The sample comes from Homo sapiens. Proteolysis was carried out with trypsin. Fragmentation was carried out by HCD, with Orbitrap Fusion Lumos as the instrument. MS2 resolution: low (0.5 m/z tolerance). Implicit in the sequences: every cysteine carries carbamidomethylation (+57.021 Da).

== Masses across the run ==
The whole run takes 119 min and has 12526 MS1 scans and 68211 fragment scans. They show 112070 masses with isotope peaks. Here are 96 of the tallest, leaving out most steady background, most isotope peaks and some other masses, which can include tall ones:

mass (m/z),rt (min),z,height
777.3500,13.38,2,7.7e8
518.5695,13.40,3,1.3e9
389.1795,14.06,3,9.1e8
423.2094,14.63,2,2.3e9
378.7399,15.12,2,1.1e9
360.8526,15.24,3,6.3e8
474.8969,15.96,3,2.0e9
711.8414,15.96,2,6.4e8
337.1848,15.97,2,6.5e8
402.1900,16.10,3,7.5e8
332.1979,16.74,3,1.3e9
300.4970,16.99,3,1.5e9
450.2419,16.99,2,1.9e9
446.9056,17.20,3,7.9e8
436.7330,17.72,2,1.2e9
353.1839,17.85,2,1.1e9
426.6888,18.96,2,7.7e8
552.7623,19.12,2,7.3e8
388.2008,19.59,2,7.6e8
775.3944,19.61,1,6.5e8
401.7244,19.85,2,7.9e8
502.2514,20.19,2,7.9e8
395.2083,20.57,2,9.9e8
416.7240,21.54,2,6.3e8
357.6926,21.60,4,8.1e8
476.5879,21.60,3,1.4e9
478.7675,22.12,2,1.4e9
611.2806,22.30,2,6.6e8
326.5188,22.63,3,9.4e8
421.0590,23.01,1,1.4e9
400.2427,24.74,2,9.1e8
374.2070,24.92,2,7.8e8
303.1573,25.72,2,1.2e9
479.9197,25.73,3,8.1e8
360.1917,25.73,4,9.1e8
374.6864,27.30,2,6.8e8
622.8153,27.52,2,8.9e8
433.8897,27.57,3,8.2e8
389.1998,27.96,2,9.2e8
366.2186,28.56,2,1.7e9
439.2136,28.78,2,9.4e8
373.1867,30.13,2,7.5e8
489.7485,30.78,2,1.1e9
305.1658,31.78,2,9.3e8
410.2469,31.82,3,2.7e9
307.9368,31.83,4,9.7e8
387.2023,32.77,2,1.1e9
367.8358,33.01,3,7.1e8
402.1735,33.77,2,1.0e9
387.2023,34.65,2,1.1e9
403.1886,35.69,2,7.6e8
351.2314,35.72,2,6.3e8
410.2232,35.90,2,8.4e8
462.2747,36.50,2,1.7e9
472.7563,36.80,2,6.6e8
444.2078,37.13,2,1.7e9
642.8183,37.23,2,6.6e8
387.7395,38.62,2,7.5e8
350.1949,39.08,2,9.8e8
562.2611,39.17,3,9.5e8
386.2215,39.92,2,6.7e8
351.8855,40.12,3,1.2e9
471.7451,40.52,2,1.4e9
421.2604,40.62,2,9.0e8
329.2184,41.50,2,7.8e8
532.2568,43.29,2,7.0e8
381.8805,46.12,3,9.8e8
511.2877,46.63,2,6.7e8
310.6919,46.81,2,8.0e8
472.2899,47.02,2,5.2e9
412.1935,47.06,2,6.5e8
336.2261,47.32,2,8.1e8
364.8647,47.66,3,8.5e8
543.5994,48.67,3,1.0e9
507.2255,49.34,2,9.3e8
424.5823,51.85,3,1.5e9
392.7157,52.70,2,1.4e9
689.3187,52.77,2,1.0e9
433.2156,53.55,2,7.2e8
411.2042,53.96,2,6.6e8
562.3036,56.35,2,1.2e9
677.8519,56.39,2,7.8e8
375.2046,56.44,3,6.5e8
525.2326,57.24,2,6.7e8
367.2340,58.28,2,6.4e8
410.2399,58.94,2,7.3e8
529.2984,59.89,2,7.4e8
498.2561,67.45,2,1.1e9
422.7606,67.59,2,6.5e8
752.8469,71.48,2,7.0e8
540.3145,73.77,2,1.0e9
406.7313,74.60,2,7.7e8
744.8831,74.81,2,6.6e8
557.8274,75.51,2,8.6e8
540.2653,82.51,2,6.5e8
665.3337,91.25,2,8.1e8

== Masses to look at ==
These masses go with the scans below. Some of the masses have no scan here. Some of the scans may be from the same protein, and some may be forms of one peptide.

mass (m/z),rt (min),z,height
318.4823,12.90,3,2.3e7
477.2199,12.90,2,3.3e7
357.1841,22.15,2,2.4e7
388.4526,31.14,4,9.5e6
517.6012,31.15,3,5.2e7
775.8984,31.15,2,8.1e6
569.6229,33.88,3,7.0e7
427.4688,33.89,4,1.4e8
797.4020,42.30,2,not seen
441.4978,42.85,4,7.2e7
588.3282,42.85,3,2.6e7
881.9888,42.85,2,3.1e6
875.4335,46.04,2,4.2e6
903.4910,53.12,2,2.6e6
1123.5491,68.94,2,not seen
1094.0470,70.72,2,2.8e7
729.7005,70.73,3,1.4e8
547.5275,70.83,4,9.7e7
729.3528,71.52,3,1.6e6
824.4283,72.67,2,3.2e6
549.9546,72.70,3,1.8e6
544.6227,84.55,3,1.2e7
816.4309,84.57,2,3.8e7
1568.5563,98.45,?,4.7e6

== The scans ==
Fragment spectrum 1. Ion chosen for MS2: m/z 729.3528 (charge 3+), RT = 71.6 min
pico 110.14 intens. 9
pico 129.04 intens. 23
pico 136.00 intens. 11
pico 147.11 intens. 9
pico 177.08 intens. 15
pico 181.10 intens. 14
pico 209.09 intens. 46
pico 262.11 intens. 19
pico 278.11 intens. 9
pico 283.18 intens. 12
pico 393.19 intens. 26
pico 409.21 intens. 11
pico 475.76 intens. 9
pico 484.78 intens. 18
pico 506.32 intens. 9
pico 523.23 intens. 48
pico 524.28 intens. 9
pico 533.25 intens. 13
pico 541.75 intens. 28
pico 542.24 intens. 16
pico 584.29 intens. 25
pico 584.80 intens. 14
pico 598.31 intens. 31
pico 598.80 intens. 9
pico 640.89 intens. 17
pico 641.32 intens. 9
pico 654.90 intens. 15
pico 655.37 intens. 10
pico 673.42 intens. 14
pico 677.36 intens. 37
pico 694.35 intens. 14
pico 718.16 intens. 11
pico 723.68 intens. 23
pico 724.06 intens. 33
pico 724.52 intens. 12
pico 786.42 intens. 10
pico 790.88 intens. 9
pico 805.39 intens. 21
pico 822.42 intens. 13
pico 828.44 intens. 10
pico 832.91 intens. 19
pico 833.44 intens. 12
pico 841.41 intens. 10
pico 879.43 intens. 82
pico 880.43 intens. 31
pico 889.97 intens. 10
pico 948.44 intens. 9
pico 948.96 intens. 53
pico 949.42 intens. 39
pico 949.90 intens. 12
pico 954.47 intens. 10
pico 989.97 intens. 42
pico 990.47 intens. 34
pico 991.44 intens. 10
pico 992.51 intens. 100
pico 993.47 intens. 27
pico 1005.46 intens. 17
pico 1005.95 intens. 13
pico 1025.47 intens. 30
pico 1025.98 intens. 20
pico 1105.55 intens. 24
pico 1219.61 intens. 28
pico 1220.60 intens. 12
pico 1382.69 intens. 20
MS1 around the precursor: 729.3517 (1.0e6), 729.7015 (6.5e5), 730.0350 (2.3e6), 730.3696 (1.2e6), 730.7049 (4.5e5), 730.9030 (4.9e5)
Interpreted peaks: no assignments
Assignment: not identified

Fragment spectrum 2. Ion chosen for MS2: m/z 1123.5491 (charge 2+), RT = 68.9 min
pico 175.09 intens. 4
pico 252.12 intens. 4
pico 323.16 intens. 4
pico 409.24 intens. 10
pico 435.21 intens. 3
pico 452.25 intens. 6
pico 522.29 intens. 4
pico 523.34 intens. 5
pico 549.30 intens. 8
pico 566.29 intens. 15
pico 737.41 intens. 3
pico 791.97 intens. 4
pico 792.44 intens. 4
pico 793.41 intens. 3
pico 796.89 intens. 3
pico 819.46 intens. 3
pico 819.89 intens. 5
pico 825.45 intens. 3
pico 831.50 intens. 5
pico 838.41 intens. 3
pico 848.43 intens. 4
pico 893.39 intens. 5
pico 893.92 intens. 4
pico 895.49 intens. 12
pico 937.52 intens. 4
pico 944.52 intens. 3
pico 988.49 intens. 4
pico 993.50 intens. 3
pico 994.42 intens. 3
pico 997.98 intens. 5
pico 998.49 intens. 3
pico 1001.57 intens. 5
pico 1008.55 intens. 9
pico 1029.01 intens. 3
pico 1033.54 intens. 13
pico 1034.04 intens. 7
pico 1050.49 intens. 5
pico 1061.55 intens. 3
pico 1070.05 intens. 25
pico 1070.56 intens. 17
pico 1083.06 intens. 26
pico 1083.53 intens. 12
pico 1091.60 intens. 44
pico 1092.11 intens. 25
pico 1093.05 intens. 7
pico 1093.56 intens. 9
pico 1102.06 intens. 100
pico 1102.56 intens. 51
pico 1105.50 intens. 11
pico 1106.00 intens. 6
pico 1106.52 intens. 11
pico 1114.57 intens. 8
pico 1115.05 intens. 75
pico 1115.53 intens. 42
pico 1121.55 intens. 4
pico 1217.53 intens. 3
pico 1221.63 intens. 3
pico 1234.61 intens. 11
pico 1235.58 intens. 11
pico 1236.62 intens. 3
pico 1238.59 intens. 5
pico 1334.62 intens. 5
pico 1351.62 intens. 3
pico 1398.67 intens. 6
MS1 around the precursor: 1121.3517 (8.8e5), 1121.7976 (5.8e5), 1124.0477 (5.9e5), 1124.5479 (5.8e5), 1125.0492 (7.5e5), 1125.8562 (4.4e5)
Interpreted peaks: b2 (252.12), b3 (323.16), y3 (409.24), b4-NH3 (435.21), b4 (452.25), y4 (522.29), b5-NH3 (549.30), b5 (566.29), y6 (737.41), y14 2+ (792.44), b8-NH3 (831.50), y7 (838.41), b8 (848.43), y8 (895.49), b9-H2O (993.50), y9 (1008.55), y19 2+ (1033.54), precursor-H2O 2+ (1114.57), y10 (1121.55), b11-NH3 (1221.63), y11 (1235.58), y11 M+1 (1236.62), b11 (1238.59), b12-NH3 (1334.62), b12 (1351.62), y12 (1398.67)
Assignment: (+43.01)-HAAENPGKYNILGTNTIM(+15.99)DK (85%)
From: Heterogeneous nuclear ribonucleoprotein U (HNRNPU, Q00839)

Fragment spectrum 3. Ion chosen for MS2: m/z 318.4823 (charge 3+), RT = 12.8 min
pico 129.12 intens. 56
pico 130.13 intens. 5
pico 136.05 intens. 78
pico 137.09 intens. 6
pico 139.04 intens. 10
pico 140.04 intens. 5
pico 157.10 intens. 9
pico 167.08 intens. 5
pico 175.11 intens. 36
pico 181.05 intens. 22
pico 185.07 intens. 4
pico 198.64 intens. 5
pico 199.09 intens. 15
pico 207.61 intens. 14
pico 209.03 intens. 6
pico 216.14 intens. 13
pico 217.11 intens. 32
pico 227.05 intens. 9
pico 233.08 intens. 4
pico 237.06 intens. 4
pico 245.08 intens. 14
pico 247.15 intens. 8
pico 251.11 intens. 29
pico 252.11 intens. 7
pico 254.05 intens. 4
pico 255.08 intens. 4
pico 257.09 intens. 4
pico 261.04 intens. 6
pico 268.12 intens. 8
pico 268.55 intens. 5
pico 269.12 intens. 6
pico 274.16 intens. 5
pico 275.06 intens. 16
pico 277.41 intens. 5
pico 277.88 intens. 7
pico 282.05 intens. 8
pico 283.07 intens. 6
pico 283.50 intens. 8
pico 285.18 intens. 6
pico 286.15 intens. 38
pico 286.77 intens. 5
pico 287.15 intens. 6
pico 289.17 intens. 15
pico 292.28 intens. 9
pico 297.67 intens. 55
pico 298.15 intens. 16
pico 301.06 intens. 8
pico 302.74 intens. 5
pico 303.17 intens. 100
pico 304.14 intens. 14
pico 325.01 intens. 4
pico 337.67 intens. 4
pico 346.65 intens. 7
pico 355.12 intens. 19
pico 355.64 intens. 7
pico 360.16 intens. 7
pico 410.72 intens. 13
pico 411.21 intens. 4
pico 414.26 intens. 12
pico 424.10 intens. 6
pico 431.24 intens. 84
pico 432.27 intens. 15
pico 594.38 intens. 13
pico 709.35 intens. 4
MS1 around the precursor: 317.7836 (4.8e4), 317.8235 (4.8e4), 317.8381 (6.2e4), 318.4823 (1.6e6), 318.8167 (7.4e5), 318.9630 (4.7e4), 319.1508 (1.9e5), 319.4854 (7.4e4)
Interpreted peaks: imm Y (136.05), y1-H2O (157.10), y1 (175.11), y4 3+ (199.09), y3 2+ (216.14), a2 (217.11), b2-H2O (227.05), b2 (245.08), y2-H2O (285.18), y2-NH3 (286.15), y4 2+ (297.67), y2 (303.17), y5 2+ (355.12), b3 (360.16), y6-H2O 2+ (410.72), y3-NH3 (414.26), y3 (431.24), y3 M+1 (432.27), y4 (594.38), y5 (709.35)
Assignment: DEDYKQR (99%)
From: Heterogeneous nuclear ribonucleoprotein U (HNRNPU, Q00839)

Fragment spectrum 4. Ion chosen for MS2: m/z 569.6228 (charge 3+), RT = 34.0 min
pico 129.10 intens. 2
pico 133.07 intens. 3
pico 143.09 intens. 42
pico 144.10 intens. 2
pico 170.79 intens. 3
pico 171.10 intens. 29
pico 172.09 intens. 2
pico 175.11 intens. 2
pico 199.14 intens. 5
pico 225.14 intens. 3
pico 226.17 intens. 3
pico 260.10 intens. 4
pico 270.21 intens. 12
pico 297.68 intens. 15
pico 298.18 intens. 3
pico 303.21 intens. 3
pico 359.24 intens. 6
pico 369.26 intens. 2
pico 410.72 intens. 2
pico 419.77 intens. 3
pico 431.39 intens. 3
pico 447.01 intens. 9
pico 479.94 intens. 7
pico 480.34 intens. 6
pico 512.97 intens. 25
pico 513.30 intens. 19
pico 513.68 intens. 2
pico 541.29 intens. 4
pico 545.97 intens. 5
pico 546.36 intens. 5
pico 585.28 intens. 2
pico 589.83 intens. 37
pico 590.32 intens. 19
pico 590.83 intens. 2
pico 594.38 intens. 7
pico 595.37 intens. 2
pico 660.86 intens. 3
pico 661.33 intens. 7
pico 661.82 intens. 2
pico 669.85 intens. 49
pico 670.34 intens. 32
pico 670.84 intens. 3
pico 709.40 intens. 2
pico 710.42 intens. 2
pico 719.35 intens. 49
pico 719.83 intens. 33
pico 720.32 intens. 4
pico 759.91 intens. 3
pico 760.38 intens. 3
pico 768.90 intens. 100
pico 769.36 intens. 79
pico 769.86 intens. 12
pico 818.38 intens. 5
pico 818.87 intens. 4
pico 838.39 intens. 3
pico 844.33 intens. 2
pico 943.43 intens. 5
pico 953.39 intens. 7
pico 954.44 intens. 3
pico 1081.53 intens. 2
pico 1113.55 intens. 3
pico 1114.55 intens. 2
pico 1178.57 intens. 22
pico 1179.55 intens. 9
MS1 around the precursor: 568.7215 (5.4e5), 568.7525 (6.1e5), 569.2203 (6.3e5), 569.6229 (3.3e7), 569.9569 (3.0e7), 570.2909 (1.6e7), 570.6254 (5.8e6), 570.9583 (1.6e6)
Compared with scan 3, this peptide measures about 753.42 Da heavier. Recurring here: that scan's y1, y2, y3, y4, y4 2+ and y5. Shifted by that mass: that scan's b3 to 1113.55 (b10 here).
Interpreted peaks: a2 (143.09), b2 (171.10), y1 (175.11), b3 (270.21), y4 2+ (297.68), y2 (303.21), b4 (369.26), y6 2+ (419.77), y3 (431.39), y10 3+ (447.01), y12 3+ (512.97), y8 2+ (541.29), y9 2+ (589.83), y4 (594.38), y4 M+1 (595.37), y10-H2O 2+ (660.86), y10 2+ (669.85), y5 (709.40), y11 2+ (719.35), y12-H2O 2+ (759.91), y12 2+ (768.90), y13 2+ (818.38), y6 (838.39), y7 (953.39), y7 M+1 (954.44), y8 (1081.53), b10 (1113.55), b10 M+1 (1114.55), y9 (1178.57), y9 M+1 (1179.55)
Assignment: AVVVCPKDEDYKQR (99%)
From: Heterogeneous nuclear ribonucleoprotein U (HNRNPU, Q00839)

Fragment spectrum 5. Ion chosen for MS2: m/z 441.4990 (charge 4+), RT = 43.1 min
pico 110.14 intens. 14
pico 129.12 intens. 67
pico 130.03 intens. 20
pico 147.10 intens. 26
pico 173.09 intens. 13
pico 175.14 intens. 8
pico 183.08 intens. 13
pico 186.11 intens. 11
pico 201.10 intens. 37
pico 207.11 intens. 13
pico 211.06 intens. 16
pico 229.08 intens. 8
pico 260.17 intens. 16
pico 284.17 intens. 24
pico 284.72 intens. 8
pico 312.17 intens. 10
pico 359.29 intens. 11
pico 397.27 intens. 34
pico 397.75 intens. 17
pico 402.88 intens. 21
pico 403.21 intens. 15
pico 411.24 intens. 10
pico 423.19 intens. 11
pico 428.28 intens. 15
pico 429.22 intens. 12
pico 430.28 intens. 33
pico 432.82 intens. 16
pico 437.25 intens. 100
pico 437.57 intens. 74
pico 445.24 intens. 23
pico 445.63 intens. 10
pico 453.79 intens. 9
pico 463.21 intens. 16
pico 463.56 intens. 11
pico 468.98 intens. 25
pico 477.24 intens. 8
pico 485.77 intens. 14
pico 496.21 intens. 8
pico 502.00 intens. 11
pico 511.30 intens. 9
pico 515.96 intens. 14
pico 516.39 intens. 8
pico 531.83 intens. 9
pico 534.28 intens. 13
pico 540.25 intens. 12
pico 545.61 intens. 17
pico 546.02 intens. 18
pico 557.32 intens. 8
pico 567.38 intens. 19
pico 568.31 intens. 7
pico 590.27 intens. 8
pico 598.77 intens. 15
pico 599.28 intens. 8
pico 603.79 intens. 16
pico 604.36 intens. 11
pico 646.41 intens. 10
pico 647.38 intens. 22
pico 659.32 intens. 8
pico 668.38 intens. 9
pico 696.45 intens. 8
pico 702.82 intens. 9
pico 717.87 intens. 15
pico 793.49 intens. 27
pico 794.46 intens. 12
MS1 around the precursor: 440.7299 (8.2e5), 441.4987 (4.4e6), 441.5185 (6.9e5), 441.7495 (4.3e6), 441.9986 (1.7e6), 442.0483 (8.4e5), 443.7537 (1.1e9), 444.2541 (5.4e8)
Interpreted peaks: imm H (110.14), y1-H2O (129.12), y1 (147.10), b2-NH3 (183.08), y2 (260.17), b3-NH3 (312.17), y3 (359.29), y7 2+ (397.27), b4-NH3 (411.24), b4 (428.28), y4 (430.28), precursor-H2O 4+ (437.25), y8 2+ (453.79), b9 2+ (485.77), y9 2+ (511.30), b10 2+ (534.28), b5 (557.32), y5 (567.38), y5 M+1 (568.31), b11 2+ (598.77), y11 2+ (603.79), y12 2+ (668.38), y6 (696.45), b13 2+ (702.82), y13 2+ (717.87), y7 (793.49), y7 M+1 (794.46)
Assignment: KAEVEGKDLPEHAVLK (99%)
From: Heterogeneous nuclear ribonucleoprotein U (HNRNPU, Q00839)

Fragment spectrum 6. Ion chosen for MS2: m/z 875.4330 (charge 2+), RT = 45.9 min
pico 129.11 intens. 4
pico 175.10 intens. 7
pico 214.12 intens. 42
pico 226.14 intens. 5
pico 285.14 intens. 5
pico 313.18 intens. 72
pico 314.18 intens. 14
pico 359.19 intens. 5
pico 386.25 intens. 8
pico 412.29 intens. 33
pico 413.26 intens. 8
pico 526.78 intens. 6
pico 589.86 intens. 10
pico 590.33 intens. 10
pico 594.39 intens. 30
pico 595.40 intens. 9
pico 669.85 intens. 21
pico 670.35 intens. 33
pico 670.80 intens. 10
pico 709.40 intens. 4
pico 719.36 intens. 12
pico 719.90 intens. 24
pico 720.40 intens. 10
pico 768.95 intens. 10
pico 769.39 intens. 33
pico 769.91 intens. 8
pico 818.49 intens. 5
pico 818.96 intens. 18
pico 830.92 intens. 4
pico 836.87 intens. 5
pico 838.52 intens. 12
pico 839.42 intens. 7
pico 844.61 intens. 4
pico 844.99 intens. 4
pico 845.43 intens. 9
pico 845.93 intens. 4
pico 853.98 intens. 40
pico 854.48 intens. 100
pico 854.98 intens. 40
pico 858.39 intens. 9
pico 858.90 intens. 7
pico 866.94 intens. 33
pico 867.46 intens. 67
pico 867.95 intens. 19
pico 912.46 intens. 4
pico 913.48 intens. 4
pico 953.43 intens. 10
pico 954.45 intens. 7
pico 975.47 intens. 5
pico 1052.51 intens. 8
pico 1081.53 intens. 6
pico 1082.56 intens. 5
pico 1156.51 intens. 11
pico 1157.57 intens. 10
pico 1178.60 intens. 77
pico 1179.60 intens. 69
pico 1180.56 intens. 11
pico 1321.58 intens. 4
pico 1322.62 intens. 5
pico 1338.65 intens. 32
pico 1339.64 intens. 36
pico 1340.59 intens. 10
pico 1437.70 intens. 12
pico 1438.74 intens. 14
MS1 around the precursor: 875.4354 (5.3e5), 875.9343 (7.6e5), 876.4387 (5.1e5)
Relative to scan 4, this peptide measures about 43.00 Da heavier. Recurring here: scan 4's y7, y8, y9, y9 2+, y10 2+, y11 2+, y12 2+ and y13 2+. Shifted by that mass: that scan's b2 to 214.12, b3 to 313.18, b4 to 412.29, b10 to 1156.51.
Interpreted peaks: y1 (175.10), b2 (214.12), b3 (313.18), b4 (412.29), y9 2+ (589.86), y4 (594.39), y4 M+1 (595.40), y10 2+ (669.85), y5 (709.40), y11 2+ (719.36), y12 2+ (768.95), y13 2+ (818.49), y6 (838.52), y6 M+1 (839.42), b8 (912.46), y7 (953.43), y7 M+1 (954.45), y8 (1081.53), b10 (1156.51), b10 M+1 (1157.57), y9 (1178.60), y9 M+1 (1179.60), y10-NH3 (1321.58), y10 (1338.65), y11 (1437.70)
Assignment: (+43.01)-AVVVCPKDEDYKQR (80%)
From: Heterogeneous nuclear ribonucleoprotein U (HNRNPU, Q00839), if the peptide is right

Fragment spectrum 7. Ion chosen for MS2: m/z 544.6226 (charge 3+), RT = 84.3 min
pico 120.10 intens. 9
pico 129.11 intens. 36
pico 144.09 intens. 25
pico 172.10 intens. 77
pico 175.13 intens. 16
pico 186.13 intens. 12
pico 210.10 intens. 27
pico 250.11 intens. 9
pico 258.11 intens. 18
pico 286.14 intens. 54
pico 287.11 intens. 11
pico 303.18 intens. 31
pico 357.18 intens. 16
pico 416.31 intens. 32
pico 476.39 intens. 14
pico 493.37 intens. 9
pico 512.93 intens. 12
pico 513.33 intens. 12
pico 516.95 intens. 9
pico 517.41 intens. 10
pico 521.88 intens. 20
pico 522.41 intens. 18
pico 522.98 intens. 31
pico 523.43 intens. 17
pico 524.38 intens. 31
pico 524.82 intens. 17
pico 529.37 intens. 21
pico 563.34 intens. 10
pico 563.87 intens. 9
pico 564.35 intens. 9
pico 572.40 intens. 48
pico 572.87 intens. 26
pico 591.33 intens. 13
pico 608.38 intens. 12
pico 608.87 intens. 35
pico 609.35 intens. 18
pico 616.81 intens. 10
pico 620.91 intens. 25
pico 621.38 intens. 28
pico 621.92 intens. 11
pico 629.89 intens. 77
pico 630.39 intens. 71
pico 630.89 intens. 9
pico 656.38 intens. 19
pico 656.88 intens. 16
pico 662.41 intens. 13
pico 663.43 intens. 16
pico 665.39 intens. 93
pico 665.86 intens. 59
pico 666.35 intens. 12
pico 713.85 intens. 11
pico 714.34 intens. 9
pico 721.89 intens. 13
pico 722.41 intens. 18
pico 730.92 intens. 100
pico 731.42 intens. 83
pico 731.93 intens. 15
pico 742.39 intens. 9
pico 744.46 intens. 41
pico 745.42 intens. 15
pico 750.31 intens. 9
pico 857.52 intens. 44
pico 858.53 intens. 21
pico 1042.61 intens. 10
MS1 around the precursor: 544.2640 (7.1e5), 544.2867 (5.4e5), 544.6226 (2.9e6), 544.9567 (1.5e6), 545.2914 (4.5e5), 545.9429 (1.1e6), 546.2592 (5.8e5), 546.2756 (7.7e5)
Interpreted peaks: a1 (144.09), b1 (172.10), y1 (175.13), b2-NH3 or y2-NH3 (286.14), y2 or b2 (303.18), b3-NH3 (357.18), y3 (416.31), y9 2+ (521.88), y4 (529.37), y10 2+ (572.40), b11 2+ (608.87), y11 2+ (629.89), y5 (630.39), b12-H2O 2+ or y12-H2O 2+ (656.38), y12 2+ or b12 2+ (665.39), y13 2+ (730.92), y6 (744.46), y6 M+1 (745.42), y7 (857.52), y7 M+1 (858.53), y9 (1042.61)
Assignment: (+43.01)-QMADTGKLNTLLQR (85%)
From: Heterogeneous nuclear ribonucleoprotein U (HNRNPU, Q00839)

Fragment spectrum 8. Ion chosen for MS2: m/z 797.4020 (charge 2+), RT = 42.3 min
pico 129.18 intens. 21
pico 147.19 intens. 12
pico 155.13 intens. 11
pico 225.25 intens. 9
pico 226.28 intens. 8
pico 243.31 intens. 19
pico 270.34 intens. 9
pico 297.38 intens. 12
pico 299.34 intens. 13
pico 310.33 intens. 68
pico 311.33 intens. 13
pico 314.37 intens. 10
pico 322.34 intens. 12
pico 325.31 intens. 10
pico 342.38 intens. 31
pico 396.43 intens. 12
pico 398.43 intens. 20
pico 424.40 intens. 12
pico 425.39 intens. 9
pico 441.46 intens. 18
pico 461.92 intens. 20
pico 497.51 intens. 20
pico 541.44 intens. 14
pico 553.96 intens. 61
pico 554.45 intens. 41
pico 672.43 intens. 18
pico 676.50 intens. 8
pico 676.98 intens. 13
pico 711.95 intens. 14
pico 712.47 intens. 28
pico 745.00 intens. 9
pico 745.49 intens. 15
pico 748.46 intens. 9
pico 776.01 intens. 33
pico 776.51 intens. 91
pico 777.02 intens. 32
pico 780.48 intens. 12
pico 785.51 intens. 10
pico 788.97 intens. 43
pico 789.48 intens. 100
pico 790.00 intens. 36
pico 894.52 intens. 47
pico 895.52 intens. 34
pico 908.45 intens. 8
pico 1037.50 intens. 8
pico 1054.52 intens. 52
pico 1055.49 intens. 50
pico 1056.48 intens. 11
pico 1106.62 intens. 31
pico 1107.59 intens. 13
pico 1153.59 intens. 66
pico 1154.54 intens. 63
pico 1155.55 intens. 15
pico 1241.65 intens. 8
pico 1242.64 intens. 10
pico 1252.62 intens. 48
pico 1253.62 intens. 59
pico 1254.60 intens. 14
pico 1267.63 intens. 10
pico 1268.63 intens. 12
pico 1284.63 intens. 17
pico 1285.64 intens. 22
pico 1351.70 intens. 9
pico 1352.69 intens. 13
Interpreted peaks: y1-H2O (129.18), y1 (147.19), b2-H2O (225.25), b2 (243.31), y2 (310.33), a3 (314.37), b3-NH3 (325.31), b3 (342.38), b4-NH3 (424.40), b4 (441.46), y4 (554.45), y11 2+ (676.50), y12 2+ (711.95), b7-NH3 or y6-NH3 (780.48), y7 (894.52), y7 M+1 (895.52), b8-NH3 (908.45), y8-NH3 (1037.50), y8 (1054.52), y9 (1153.59), y10 (1252.62), b11-NH3 (1267.63), b11 (1284.63), y11 (1351.70)
Assignment: (+43.01)-KAVVVCPKDEDYK (50%) or K(+43.01)AVVVCPKDEDYK (35%)
The fragments leave the site open.
From: Heterogeneous nuclear ribonucleoprotein U (HNRNPU, Q00839)

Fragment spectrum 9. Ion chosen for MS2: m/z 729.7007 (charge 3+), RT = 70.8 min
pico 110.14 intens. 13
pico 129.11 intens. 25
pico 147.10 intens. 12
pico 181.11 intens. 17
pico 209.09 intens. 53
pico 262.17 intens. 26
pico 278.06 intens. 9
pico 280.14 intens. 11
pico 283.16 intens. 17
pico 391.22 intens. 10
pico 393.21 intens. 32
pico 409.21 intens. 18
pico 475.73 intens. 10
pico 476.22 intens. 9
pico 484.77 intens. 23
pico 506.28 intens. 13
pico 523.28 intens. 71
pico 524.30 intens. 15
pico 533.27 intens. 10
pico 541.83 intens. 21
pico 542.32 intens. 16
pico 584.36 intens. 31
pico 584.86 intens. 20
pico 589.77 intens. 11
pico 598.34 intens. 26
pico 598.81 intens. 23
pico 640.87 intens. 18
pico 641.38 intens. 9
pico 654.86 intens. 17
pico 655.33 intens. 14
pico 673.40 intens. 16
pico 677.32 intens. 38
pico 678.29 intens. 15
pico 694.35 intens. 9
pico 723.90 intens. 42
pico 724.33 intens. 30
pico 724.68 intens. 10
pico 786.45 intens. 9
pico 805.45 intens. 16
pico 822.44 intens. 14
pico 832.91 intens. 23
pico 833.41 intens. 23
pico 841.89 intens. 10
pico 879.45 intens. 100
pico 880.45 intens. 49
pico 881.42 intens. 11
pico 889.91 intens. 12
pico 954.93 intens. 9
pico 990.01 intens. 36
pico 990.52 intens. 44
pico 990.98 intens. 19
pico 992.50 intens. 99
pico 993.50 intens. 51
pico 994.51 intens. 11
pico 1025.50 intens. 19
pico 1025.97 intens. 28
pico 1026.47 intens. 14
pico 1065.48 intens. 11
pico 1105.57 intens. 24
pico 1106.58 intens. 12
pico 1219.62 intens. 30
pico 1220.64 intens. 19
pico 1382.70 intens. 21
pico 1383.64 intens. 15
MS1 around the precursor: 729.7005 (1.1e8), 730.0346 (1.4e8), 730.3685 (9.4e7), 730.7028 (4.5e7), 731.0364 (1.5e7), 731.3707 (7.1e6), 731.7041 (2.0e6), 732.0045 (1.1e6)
Interpreted peaks: imm H (110.14), y1-H2O (129.11), y1 (147.10), a2 (181.11), b2 (209.09), b3 (280.14), b4-H2O (391.22), y3 (393.21), b4 (409.21), b9 2+ (484.77), y4 (506.28), b5 (523.28), b5 M+1 (524.30), b10 2+ (541.83), b11-NH3 2+ or b11-H2O 2+ (589.77), b11 2+ (598.34), b12 2+ (654.86), b7 (677.32), b7 M+1 (678.29), precursor-H2O 3+ (723.90), b8 (805.45), y7 (822.44), b16 2+ (841.89), y8 (879.45), y8 M+1 (880.45), y16 2+ (889.91), y18 2+ (990.01), y9 (992.50), y9 M+1 (993.50), y19 2+ (1025.97), b10-NH3 (1065.48), y10 (1105.57), y10 M+1 (1106.58), y11 (1219.62), y11 M+1 (1220.64), y12 (1382.70), y12 M+1 (1383.64)
Assignment: HAAENPGKYNILGTNTIMDK (99%)
From: Heterogeneous nuclear ribonucleoprotein U (HNRNPU, Q00839)

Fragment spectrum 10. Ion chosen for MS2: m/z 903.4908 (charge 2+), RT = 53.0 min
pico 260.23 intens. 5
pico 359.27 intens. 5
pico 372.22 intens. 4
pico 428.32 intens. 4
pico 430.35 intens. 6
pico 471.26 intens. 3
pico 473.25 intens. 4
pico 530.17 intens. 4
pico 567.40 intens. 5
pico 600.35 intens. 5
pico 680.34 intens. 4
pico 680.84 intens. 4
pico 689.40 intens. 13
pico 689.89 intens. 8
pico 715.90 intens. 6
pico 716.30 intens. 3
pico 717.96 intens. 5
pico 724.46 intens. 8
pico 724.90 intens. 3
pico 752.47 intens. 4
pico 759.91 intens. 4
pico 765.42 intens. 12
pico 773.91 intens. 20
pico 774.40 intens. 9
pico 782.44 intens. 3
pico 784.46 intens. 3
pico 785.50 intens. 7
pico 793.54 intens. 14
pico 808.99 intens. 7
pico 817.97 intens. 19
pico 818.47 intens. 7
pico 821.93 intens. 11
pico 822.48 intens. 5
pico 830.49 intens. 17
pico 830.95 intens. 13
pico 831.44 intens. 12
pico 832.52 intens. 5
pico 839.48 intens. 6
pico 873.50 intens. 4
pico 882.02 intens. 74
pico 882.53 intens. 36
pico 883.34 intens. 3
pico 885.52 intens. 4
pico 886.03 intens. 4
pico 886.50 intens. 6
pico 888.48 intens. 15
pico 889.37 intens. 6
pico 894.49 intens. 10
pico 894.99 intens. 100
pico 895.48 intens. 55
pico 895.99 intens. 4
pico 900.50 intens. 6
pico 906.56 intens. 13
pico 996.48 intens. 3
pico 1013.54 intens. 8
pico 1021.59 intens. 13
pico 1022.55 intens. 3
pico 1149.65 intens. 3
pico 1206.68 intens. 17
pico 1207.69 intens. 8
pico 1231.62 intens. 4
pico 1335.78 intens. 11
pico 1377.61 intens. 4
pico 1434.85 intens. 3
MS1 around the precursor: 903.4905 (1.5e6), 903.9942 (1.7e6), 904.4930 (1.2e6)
Compared with scan 5, this peptide measures about 43.00 Da heavier. Recurring here: that scan's y2, y3, y4, y5, y7 and y13 2+. Shifted by that mass: that scan's b4 to 471.26, b5 to 600.35.
Interpreted peaks: y2 (260.23), y3 (359.27), b3 (372.22), y4 (430.35), b4 (471.26), y5 (567.40), b5 (600.35), y13 2+ (717.96), y14 2+ (782.44), b7 (785.50), y7 (793.54), y15 2+ (817.97), b15 2+ (830.49), b8-H2O (882.53), y8-H2O (888.48), y8-H2O M+1 (889.37), precursor-H2O 2+ (894.49), precursor-NH3 2+ (895.48), b8 (900.50), y8 (906.56), b9-NH3 (996.48), b9 (1013.54), y9 (1021.59), y9 M+1 (1022.55), y10 (1149.65), y11 (1206.68), y11 M+1 (1207.69), y12 (1335.78), y13 (1434.85)
Assignment: (+43.01)-KAEVEGKDLPEHAVLK (70%) or K(+43.01)AEVEGKDLPEHAVLK (15%)
The fragments leave the site open.
From: Heterogeneous nuclear ribonucleoprotein U (HNRNPU, Q00839)

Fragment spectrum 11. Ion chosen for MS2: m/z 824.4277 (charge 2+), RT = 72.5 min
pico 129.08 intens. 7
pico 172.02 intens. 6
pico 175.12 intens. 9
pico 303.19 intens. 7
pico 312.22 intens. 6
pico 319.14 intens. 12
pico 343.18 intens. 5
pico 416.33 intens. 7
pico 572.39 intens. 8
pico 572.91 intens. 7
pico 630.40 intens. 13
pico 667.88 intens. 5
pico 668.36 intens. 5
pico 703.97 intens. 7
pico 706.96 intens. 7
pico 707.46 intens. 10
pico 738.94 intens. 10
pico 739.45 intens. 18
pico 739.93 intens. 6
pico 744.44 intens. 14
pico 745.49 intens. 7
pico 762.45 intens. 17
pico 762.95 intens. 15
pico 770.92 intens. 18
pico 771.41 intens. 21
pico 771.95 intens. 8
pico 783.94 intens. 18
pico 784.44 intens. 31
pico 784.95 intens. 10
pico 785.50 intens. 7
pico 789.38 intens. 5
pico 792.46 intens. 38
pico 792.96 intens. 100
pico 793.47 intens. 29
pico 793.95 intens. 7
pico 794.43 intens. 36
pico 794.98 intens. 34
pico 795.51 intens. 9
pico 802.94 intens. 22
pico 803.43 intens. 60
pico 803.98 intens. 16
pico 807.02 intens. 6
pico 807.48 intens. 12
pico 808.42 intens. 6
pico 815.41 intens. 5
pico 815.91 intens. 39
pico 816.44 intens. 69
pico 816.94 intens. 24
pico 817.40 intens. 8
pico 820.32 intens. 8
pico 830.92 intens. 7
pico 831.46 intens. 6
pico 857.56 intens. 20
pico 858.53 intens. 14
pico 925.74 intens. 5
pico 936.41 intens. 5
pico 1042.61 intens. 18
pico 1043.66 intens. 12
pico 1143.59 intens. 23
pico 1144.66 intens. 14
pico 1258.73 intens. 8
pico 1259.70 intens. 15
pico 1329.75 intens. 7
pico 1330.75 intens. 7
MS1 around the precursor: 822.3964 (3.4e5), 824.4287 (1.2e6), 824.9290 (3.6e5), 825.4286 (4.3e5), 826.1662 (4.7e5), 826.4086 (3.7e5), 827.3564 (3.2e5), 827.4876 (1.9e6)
Against scan 7, this peptide measures about 15.99 Da heavier. The peaks in common include scan 7's b1, y1, y3, y5, y6, y7, y9 and y10 2+. Shifted by that mass, divided by the ion's charge: scan 7's y13 2+ to 738.94.
Interpreted peaks: b1 (172.02), y1 (175.12), y2 (303.19), b2 (319.14), y3 (416.33), y10 2+ (572.39), y5 (630.40), y13 2+ (738.94), y6 (744.44), y6 M+1 (745.49), precursor-H2O 2+ (815.41), y7 (857.56), y7 M+1 (858.53), y9 (1042.61), y9 M+1 (1043.66), y10 (1143.59), y10 M+1 (1144.66), y11 (1258.73), y12 (1329.75)
Assignment: (+43.01)-QM(+15.99)ADTGKLNTLLQR (90%)
From: Heterogeneous nuclear ribonucleoprotein U (HNRNPU, Q00839)

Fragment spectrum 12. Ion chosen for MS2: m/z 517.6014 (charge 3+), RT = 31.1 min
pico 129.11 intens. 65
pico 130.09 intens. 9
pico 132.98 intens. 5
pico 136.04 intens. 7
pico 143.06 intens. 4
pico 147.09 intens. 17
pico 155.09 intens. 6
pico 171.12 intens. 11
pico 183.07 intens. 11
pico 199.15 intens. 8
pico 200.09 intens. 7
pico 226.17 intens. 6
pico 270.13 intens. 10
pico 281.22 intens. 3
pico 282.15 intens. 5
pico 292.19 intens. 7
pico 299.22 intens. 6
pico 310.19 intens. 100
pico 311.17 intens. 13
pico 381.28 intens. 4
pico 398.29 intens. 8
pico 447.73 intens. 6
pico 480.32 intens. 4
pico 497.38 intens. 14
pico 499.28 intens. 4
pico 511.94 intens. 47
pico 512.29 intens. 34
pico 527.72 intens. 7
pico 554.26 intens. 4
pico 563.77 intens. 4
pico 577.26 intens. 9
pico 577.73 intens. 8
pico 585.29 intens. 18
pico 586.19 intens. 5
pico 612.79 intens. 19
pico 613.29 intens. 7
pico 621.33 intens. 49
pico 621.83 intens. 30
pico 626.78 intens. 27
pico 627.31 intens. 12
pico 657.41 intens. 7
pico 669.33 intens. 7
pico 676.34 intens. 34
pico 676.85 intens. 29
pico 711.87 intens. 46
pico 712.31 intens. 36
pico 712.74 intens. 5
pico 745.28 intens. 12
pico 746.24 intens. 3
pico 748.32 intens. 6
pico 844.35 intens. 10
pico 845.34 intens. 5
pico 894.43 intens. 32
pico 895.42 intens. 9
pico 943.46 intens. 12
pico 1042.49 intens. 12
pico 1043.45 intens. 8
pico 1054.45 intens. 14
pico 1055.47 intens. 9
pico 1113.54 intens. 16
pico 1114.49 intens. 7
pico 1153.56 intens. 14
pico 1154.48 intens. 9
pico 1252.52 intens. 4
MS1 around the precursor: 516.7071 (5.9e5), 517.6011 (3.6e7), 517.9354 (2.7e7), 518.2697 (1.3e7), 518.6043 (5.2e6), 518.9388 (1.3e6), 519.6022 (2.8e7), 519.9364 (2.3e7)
Interpreted peaks: y1-H2O (129.11), imm Y (136.04), y1 (147.09), b2-NH3 (183.07), b3-H2O (281.22), b3-NH3 (282.15), y2-H2O (292.19), b3 (299.22), y2 (310.19), b4-NH3 (381.28), b4 (398.29), y7 2+ (447.73), b5-NH3 (480.32), b5 (497.38), b9 2+ (499.28), precursor-H2O 3+ (511.94), y8 2+ (527.72), y4 (554.26), b10 2+ (563.77), y9 2+ (577.26), b11-NH3 2+ or b11-H2O 2+ (612.79), b11 2+ (621.33), y10 2+ (626.78), b6 (657.41), y5 (669.33), y11 2+ (676.34), y12 2+ (711.87), y7 (894.43), y7 M+1 (895.42), y8 (1054.45), y8 M+1 (1055.47), y9 (1153.56), y9 M+1 (1154.48), y10 (1252.52)
Assignment: KAVVVCPKDEDYK (99%)
From: Heterogeneous nuclear ribonucleoprotein U (HNRNPU, Q00839)

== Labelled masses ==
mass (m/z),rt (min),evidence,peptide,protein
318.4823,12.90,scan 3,DEDYKQR,HNRNPU
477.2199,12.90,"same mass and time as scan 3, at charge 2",DEDYKQR,HNRNPU
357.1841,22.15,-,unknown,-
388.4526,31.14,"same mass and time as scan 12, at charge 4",KAVVVCPKDEDYK,HNRNPU
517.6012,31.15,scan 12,KAVVVCPKDEDYK,HNRNPU
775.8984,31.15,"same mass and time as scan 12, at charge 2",KAVVVCPKDEDYK,HNRNPU
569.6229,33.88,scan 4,AVVVCPKDEDYKQR,HNRNPU
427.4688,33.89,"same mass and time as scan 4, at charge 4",AVVVCPKDEDYKQR,HNRNPU
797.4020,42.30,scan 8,(+43.01)-KAVVVCPKDEDYK (site uncertain),HNRNPU
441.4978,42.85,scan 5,KAEVEGKDLPEHAVLK,HNRNPU
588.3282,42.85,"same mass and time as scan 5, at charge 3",KAEVEGKDLPEHAVLK,HNRNPU
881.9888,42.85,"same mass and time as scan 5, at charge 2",KAEVEGKDLPEHAVLK,HNRNPU
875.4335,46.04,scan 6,(+43.01)-AVVVCPKDEDYKQR (uncertain),"HNRNPU, if the peptide is right"
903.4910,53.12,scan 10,(+43.01)-KAEVEGKDLPEHAVLK (site uncertain),HNRNPU
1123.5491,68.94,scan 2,(+43.01)-HAAENPGKYNILGTNTIM(+15.99)DK,HNRNPU
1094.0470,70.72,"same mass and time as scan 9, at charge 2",HAAENPGKYNILGTNTIMDK,HNRNPU
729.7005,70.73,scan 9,HAAENPGKYNILGTNTIMDK,HNRNPU
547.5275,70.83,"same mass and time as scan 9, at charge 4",HAAENPGKYNILGTNTIMDK,HNRNPU
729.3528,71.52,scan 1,unknown,-
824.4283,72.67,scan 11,(+43.01)-QM(+15.99)ADTGKLNTLLQR,HNRNPU
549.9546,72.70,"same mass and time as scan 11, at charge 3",(+43.01)-QM(+15.99)ADTGKLNTLLQR,HNRNPU
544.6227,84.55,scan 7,(+43.01)-QMADTGKLNTLLQR,HNRNPU
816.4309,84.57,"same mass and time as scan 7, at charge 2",(+43.01)-QMADTGKLNTLLQR,HNRNPU
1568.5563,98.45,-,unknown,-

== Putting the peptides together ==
- Scans 2, 3, 4, 5, 7, 8, 9, 10, 11 and 12: 6 peptides of Heterogeneous nuclear ribonucleoprotein U (HNRNPU, Q00839). These scans cover residues 517-536, 545-558, 602-616 and 620-635 of its 825 residues. Scan 6 may belong here too.